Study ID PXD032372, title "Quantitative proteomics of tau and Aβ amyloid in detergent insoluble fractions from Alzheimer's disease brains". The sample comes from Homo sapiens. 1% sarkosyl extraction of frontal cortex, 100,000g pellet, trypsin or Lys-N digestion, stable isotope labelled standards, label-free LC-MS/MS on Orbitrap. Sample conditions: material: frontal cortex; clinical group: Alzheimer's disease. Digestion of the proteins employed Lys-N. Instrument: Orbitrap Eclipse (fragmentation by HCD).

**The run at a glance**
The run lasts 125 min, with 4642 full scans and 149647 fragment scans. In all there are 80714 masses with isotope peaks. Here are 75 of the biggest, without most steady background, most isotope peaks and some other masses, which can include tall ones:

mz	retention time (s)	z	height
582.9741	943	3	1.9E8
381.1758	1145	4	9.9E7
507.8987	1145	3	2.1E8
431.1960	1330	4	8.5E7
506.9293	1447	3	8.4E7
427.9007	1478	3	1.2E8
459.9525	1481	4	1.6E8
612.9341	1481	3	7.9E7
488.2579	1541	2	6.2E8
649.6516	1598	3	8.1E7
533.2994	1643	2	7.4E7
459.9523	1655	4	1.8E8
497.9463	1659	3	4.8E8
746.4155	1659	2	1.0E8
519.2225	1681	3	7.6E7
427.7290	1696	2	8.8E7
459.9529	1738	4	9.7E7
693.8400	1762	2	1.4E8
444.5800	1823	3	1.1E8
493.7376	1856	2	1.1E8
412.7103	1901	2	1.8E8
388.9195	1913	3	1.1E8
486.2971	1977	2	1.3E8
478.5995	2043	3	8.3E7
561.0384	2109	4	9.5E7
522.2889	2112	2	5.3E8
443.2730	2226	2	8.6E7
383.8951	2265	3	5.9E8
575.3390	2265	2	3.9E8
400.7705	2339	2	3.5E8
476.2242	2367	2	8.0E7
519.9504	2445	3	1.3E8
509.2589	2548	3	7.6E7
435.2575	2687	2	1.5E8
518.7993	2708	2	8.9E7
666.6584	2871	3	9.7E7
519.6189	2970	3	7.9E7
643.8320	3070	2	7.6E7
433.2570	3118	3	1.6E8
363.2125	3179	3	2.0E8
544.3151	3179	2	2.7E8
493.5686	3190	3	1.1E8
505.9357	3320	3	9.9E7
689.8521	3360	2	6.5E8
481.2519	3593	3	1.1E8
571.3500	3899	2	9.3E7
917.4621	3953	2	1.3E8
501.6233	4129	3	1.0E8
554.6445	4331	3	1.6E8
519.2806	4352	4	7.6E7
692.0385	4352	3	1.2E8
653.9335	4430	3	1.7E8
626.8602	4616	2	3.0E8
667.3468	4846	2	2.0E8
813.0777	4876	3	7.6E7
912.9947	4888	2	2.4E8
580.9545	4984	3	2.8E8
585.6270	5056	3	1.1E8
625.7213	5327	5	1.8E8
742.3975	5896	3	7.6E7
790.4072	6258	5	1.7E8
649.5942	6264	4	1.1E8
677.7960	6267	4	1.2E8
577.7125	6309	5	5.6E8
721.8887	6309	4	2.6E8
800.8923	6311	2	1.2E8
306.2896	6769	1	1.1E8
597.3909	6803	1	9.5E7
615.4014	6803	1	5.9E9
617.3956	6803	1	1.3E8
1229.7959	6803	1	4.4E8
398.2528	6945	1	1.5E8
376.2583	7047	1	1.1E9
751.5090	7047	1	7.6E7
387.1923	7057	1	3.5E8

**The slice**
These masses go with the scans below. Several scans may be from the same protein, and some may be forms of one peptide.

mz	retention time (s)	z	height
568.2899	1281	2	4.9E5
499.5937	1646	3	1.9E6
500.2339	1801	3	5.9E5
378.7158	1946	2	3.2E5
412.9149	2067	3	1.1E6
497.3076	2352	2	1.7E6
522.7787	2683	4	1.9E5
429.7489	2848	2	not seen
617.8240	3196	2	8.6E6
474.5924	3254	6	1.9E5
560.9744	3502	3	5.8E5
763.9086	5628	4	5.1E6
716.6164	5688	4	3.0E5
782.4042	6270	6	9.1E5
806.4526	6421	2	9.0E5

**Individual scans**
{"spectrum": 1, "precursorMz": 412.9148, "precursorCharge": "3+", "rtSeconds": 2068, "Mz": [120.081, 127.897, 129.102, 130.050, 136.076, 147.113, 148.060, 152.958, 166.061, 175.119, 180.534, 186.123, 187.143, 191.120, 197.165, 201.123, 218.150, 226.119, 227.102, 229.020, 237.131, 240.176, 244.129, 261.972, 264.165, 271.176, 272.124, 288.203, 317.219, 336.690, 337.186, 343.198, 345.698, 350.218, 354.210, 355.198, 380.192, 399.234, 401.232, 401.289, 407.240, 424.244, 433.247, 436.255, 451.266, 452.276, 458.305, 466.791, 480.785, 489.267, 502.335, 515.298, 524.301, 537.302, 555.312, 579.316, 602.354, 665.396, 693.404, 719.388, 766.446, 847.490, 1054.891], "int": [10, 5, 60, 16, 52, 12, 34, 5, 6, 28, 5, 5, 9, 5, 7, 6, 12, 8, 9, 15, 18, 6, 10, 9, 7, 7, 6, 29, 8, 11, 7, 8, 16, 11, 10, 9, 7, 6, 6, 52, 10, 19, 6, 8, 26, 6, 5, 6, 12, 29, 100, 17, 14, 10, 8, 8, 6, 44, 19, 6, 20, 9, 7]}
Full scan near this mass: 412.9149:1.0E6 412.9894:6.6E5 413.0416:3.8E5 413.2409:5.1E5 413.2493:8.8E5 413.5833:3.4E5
Peak assignments: 175.119 (y1 +R); 288.203 (y2 +L); 401.289 (y3 +L); 502.335 (y4 +T); 665.396 (y5 +Y); 766.446 (y6 +T); 244.129 (b2 +KD); 271.176 (y2-NH3); 226.119 (b2-H2O); 227.102 (b2-NH3); 354.210 (b3-H2O); 355.198 (b3-NH3); 555.312 (b5-NH3); 407.240 (prec-NH3^3); 201.123 (internal VT); 343.198 (internal DKV); 136.076 (immonium Y)
Sequences that fit:
#1 KDKVTYTLLR | 99%
Source protein: Electrogenic sodium bicarbonate cotransporter 1 (SLC4A4, Q9Y6R1)
Probable second peptide in the scan: KIKGEHPGLSIGDVAK [z=4] - 147.113 (y1); 218.150 (y2); 317.219 (y3); 489.267 (y5); 602.354 (y6); 693.404 (b6)

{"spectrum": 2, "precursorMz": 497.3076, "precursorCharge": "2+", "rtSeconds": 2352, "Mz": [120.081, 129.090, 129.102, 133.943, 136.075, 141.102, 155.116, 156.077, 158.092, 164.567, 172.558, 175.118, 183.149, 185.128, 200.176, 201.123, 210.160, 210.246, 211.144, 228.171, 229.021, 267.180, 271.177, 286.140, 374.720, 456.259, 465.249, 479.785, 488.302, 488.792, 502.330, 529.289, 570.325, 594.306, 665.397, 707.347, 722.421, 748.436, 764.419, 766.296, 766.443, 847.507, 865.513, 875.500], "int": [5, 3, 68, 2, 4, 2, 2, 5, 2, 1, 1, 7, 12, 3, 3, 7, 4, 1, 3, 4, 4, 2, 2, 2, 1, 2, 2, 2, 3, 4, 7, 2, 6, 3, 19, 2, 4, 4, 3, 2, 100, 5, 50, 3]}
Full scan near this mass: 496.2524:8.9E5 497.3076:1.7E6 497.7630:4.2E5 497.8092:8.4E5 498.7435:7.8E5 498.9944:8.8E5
Against scan 1, this peptide measures about 243.12 Da lighter. The peaks in common include that scan's y1, y4, y5 and y6.
Peak assignments: 175.118 (y1 +R); 502.330 (y4 +TLL); 665.397 (y5 +Y); 766.443 (y6 +T); 865.513 (y7 +V); 228.171 (b2 +KV); 158.092 (y1-NH3); 271.177 (y2-NH3); 748.436 (y6-H2O); 374.720 (y6-H2O^2); 847.507 (y7-H2O); 210.160 (b2-H2O); 211.144 (b2-NH3); 200.176 (a2); 488.302 (prec-H2O^2); 488.792 (prec-NH3^2); 201.123 (internal VT); 136.075 (immonium Y)
Sequences that fit:
#1 KVTYTLLR | 99%
Source protein: Electrogenic sodium bicarbonate cotransporter 1 (SLC4A4, Q9Y6R1)

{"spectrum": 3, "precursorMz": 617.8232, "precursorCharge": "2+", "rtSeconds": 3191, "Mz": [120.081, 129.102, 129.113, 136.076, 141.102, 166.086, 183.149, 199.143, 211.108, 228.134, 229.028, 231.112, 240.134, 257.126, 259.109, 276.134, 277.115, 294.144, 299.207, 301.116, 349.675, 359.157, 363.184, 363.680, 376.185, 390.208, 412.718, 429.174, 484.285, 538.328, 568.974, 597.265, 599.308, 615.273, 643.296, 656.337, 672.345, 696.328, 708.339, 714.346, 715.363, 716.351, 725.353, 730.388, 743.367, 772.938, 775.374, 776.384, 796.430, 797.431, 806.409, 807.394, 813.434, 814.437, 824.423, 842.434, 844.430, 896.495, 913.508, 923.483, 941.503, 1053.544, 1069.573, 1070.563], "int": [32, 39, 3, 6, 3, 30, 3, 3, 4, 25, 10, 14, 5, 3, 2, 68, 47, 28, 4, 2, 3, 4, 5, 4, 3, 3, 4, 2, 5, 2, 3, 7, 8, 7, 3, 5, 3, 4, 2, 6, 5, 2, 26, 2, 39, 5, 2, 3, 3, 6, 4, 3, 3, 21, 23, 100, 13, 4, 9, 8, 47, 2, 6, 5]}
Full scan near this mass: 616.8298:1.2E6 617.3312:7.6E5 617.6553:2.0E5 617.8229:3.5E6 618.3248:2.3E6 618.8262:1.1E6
Peak assignments: 166.086 (y1 +F); 294.144 (y2 +Q); 299.207 (b3 +KVA); 484.285 (b5 +GQ); 599.308 (b6 +D); 656.337 (b7 +G); 743.367 (b8 +S); 842.434 (b9 +V); 941.503 (b10 +V); 276.134 (y2-H2O); 277.115 (y2-NH3); 376.185 (y3-NH3); 725.353 (b8-H2O); 363.184 (b8-H2O^2); 824.423 (b9-H2O); 412.718 (b9-H2O^2); 814.437 (a9); 913.508 (a10); 199.143 (internal VV); 228.134 (internal VQ); 257.126 (internal AGQ); 301.116 (internal GQD); 359.157 (internal DGSV); 120.081 (immonium F)
Sequences that fit:
#1 KVAGQDGSVVQF | 99%
Source protein: Small ubiquitin-related modifier 3 (SUMO3, P55854) (or a close relative)

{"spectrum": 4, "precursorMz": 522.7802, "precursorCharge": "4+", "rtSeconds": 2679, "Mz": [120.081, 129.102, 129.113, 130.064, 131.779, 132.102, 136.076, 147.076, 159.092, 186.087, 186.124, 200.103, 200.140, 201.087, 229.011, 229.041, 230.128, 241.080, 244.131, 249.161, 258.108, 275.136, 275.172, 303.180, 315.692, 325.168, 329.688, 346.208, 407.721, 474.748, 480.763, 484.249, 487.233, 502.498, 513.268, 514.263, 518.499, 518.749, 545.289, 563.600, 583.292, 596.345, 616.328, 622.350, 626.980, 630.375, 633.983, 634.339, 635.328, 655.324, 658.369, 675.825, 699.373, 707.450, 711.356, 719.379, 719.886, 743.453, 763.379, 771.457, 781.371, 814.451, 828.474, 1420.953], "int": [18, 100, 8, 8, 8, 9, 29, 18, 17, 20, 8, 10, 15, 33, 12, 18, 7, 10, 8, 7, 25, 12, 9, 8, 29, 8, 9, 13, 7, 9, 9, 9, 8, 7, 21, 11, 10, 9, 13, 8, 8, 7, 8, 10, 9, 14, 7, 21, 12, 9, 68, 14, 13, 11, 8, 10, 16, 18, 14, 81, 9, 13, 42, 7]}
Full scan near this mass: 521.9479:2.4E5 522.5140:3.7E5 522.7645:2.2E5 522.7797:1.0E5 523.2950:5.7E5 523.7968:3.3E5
Peak assignments: 147.076 (y1 +Q); 275.172 (y2 +K); 346.208 (y3 +A); 622.350 (y5 +YI); 129.102 (b2^2 +KK); 513.268 (b9^2); 136.076 (immonium Y)
Sequences that fit:
#1 KKLAEENPDLQEAYIAKQ | 90%
Source protein: Ganglioside-induced differentiation-associated protein 1 (GDAP1, Q8TB36)

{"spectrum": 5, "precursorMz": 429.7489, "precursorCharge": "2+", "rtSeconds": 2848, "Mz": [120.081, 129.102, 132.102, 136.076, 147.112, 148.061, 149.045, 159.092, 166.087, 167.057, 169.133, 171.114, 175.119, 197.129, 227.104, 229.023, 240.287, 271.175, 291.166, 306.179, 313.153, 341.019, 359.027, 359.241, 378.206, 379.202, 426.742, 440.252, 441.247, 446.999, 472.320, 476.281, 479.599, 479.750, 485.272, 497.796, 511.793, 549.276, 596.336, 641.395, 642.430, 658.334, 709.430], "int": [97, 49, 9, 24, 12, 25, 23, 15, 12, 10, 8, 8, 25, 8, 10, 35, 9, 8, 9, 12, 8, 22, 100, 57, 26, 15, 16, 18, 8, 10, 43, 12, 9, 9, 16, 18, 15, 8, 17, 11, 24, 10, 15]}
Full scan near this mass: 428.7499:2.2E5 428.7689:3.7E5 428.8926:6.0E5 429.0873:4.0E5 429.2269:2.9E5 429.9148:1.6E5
Peak assignments: none made
Sequences that fit: no reliable match

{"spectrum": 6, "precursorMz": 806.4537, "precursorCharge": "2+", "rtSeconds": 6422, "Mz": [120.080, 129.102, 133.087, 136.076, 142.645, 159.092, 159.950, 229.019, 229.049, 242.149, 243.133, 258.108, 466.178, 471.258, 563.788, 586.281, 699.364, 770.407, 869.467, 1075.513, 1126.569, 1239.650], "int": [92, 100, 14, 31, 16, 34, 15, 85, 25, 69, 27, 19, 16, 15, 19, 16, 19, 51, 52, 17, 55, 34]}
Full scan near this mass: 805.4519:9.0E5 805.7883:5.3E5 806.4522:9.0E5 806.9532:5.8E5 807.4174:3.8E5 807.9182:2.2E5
Peak assignments: 471.258 (b4); 586.281 (b5 +D); 699.364 (b6 +I); 770.407 (b7 +A); 869.467 (b8 +V); 1126.569 (b10 +QE); 563.788 (b10^2); 1239.650 (b11 +L); 242.149 (y2-H2O); 243.133 (y2-NH3)
Sequences that fit:
#1 KDQVDIAVQELLQL | 99%
Source protein: Bifunctional glutamate/proline--tRNA ligase (EPRS1, P07814)

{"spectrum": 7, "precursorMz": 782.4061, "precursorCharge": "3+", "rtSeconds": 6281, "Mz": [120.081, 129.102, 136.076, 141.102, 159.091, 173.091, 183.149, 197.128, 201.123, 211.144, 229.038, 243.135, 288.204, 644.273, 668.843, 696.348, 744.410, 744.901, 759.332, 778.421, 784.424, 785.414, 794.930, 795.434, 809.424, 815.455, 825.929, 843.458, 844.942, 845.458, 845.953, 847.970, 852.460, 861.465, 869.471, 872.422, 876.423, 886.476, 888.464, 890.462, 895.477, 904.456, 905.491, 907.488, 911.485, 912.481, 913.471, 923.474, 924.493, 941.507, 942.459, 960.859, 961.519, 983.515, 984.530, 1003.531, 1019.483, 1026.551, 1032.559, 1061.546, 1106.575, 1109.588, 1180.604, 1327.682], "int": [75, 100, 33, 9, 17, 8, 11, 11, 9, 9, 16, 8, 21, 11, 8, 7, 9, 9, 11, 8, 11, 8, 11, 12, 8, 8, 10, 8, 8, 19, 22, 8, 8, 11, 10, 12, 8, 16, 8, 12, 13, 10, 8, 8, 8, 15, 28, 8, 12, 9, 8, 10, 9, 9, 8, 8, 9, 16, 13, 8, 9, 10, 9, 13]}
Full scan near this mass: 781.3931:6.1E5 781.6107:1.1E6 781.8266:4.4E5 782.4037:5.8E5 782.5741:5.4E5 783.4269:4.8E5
Peak assignments: none made
Sequences that fit: unknown

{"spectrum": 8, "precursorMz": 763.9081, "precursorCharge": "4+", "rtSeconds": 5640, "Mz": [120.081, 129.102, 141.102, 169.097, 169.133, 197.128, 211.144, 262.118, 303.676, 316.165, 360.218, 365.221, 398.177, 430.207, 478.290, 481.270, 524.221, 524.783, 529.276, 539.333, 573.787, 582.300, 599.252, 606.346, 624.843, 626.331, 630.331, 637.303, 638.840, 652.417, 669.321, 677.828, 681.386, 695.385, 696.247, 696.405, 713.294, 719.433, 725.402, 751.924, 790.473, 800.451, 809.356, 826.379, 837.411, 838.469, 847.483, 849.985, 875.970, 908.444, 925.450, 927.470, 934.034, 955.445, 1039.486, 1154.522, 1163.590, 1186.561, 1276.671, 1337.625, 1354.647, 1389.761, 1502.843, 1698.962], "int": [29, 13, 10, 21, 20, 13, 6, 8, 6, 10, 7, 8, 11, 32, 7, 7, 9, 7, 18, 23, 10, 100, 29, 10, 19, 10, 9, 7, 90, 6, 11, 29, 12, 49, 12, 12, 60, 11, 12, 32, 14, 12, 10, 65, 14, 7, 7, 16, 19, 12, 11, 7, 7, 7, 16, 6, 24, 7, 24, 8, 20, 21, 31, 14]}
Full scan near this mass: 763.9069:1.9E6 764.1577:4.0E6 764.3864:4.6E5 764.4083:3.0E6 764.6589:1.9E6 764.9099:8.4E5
Peak assignments: 1389.761 (y13); 695.385 (y13^2); 1276.671 (b22^2); 316.165 (y3-NH3); 120.081 (immonium F)
Sequences that fit:
#1 KFRQQPNAGKKQDHTIVDTVLM[+15.9949]APRSA | 45%
#2 anything else | 55%
Source protein: Integrin beta-4 (ITGB4, P16144), if the peptide is right

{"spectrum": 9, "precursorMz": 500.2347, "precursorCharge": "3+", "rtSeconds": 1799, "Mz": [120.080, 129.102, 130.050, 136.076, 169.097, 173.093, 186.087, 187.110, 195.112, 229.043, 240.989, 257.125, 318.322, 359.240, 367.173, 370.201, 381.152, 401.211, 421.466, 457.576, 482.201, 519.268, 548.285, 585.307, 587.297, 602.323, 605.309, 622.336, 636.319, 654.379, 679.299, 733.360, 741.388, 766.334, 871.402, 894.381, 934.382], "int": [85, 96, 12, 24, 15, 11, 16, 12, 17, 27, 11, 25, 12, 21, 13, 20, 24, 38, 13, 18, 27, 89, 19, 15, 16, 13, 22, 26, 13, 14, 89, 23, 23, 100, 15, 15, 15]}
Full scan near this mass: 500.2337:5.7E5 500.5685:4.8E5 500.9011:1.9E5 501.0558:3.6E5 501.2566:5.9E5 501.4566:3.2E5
Peak assignments: 359.240 (y3 +LRA); 519.268 (y4 +C[+57.0215]); 679.299 (y5 +C[+57.0215]); 766.334 (y6 +S); 894.381 (y7 +Q); 401.211 (b4); 548.285 (b5 +F); 605.309 (b6 +G); 733.360 (b7 +Q); 934.382 (y8-NH3); 169.097 (b2-NH3); 587.297 (b6-H2O); 482.201 (b9-NH3^2); 186.087 (internal GQ); 120.080 (immonium F)
Sequences that fit:
#1 KGSQFGQSC[+57.0215]C[+57.0215]LRA | 99%
Source protein: Bifunctional glutamate/proline--tRNA ligase (EPRS1, P07814)

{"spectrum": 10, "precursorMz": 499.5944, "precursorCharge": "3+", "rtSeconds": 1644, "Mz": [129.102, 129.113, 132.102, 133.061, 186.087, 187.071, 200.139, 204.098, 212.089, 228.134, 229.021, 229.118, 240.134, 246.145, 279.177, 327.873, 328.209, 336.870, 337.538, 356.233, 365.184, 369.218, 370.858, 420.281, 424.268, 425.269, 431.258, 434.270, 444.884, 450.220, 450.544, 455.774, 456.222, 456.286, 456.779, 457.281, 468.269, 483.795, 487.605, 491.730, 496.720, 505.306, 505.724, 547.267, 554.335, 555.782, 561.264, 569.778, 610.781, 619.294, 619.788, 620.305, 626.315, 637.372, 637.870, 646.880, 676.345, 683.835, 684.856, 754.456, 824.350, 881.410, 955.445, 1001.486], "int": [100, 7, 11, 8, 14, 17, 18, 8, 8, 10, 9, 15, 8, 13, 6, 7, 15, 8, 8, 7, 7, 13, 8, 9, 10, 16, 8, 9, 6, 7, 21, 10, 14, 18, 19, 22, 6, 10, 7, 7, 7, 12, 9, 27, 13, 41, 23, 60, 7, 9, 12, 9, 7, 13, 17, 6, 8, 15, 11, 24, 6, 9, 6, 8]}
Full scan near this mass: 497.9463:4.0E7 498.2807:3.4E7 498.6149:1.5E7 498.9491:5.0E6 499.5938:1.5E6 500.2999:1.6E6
Peak assignments: 132.102 (y1 +L); 246.145 (y2 +N); 955.445 (y8); 1001.486 (b9); 569.778 (b10^2 +H); 626.315 (b11^2 +I); 228.134 (y2-H2O); 229.118 (y2-NH3); 240.134 (b2-H2O); 561.264 (b10-NH3^2)
Sequences that fit:
#1 KEGVKTENDHINL | 90%
Source protein: Small ubiquitin-related modifier 3 (SUMO3, P55854)

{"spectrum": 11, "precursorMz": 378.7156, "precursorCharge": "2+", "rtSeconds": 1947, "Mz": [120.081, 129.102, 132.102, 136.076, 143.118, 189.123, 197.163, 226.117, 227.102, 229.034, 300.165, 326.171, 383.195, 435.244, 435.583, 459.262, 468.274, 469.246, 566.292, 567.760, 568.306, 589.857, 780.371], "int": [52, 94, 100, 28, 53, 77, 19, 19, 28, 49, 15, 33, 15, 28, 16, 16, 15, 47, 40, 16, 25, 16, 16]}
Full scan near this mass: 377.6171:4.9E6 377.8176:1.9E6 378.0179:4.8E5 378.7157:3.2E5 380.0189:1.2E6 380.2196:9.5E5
Peak assignments: 132.102 (y1 +L); 189.123 (y2 +G); 469.246 (b4); 568.306 (b5 +V); 226.117 (b2-NH3); 326.171 (internal PEV); 383.195 (internal PEVG)
Sequences that fit:
#1 KNPEVGL | 90%
Source protein: Bifunctional glutamate/proline--tRNA ligase (EPRS1, P07814)

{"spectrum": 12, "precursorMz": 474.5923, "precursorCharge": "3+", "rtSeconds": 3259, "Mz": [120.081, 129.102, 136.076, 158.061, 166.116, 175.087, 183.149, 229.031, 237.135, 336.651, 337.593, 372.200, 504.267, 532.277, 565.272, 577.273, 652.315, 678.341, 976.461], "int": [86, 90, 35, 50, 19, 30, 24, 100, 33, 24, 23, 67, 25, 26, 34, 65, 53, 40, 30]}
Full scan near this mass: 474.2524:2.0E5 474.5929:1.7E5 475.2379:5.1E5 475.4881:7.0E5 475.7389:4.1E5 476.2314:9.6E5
Peak assignments: none made
Sequences that fit: unknown

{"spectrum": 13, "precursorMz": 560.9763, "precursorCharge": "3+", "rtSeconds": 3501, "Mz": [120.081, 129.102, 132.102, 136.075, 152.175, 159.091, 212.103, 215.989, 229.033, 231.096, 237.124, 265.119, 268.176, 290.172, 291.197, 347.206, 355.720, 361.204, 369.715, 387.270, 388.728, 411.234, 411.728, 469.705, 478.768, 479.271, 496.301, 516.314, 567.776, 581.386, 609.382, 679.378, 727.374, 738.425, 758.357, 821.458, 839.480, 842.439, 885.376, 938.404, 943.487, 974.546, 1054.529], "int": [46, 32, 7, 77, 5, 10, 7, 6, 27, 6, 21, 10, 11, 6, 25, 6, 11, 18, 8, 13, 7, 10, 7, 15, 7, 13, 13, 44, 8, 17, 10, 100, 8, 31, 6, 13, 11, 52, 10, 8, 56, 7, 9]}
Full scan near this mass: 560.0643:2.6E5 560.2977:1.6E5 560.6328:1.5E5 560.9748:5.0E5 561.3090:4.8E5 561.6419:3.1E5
Peak assignments: 132.102 (y1 +L); 387.270 (y3 +RV); 516.314 (y4 +E); 679.378 (y5 +Y); 842.439 (y6 +Y); 943.487 (y7 +T); 496.301 (b4); 609.382 (b5 +L); 738.425 (b6 +E); 369.715 (b6^2); 839.480 (b7 +T); 1054.529 (y8-H2O); 268.176 (b2-NH3); 479.271 (b4-NH3); 361.204 (b6-NH3^2); 821.458 (b7-H2O); 411.234 (b7-H2O^2); 411.728 (b7-NH3^2); 581.386 (a5); 212.103 (internal PN); 231.096 (internal ET); 237.124 (internal TY-CO); 265.119 (internal TY); 136.075 (immonium Y)
Sequences that fit:
#1 KRPNLETYYERVL | 90%
Source protein: Ganglioside-induced differentiation-associated protein 1 (GDAP1, Q8TB36)

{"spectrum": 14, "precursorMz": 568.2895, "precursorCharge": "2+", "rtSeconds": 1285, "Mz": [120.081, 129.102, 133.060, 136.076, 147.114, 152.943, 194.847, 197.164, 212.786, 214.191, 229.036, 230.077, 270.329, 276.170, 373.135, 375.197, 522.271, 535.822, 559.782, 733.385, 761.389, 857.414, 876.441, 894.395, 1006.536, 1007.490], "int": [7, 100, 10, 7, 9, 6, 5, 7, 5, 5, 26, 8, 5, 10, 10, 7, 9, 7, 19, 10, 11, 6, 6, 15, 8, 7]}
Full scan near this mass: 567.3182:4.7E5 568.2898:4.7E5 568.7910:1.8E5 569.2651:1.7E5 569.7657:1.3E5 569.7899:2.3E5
Peak assignments: 133.060 (y1 +N); 375.197 (y3 +KN); 522.271 (y4 +F); 894.395 (y7 +NEE); 1007.490 (y8 +I); 761.389 (b6); 230.077 (y2-NH3); 214.191 (a2); 559.782 (prec-NH3^2); 373.135 (internal NEE); 120.081 (immonium F)
Sequences that fit:
#1 KINEEFKNN | 99%
Source protein: Complex III assembly factor LYRM7 (LYRM7, Q5U5X0)

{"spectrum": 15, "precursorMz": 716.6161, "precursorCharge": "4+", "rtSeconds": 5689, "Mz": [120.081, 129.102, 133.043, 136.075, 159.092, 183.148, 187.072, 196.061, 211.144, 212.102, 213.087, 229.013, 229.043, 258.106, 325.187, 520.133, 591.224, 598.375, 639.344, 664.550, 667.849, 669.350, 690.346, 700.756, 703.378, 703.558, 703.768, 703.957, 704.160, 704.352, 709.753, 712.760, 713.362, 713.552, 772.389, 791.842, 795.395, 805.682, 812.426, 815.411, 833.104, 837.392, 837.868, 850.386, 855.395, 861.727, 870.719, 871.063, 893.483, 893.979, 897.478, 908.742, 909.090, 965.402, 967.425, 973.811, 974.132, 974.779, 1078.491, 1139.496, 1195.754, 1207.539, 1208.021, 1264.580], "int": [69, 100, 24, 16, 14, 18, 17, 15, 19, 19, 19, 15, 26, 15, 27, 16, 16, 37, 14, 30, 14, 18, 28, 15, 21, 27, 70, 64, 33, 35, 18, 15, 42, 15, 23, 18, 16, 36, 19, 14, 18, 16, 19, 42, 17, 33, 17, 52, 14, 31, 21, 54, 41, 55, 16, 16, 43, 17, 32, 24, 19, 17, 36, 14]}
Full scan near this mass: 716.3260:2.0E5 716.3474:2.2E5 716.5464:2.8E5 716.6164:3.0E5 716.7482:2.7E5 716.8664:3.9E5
Peak assignments: 690.346 (y5); 850.386 (y6 +C[+57.0215]); 965.402 (y7 +D); 1078.491 (y8 +I); 1207.539 (y9 +E); 1195.754 (b11); 598.375 (b11^2); 893.483 (b16^2); 129.102 (y1-H2O); 120.081 (immonium F); 133.043 (immonium C(cam)); 159.092 (immonium W)
Sequences that fit:
#1 KILDSGKIVQIPFC[+57.0215]GEIDC[+57.0215]EDWIK | 90%
Source protein: Bifunctional glutamate/proline--tRNA ligase (EPRS1, P07814)

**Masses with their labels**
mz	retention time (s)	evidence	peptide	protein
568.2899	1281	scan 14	KINEEFKNN	LYRM7
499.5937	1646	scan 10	KEGVKTENDHINL	SUMO3
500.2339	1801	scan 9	KGSQFGQSC[+57.0215]C[+57.0215]LRA	EPRS1
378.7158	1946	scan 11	KNPEVGL	EPRS1
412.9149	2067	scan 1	KDKVTYTLLR	SLC4A4
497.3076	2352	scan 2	KVTYTLLR	SLC4A4
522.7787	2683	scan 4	KKLAEENPDLQEAYIAKQ	GDAP1
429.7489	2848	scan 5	unassigned	-
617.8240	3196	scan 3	KVAGQDGSVVQF	SUMO3 (or a close relative)
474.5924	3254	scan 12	unassigned	-
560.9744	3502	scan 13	KRPNLETYYERVL	GDAP1
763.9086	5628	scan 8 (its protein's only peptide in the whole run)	KFRQQPNAGKKQDHTIVDTVLM[+15.9949]APRSA (only a guess)	ITGB4, if the peptide is right (rests on one peptide)
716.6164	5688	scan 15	KILDSGKIVQIPFC[+57.0215]GEIDC[+57.0215]EDWIK	EPRS1
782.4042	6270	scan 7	unassigned	-
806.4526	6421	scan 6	KDQVDIAVQELLQL	EPRS1

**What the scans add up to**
- Scans 1 and 2: 2 peptides of Electrogenic sodium bicarbonate cotransporter 1 (SLC4A4, Q9Y6R1). These scans cover residues 201-210 of its 1079 residues.
- Scans 3 and 10: 2 peptides of Small ubiquitin-related modifier 3 (SUMO3, P55854). These scans cover residues 7-31 of its 103 residues. 1 of the peptides could also come from a close relative.
- Scans 4 and 13: 2 peptides of Ganglioside-induced differentiation-associated protein 1 (GDAP1, Q8TB36). These scans cover residues 172-189 and 272-284 of its 358 residues.
- Scans 6, 9, 11 and 15: 4 peptides of Bifunctional glutamate/proline--tRNA ligase (EPRS1, P07814). These scans cover residues 328-340, 535-541, 925-938 and 1435-1458 of its 1512 residues.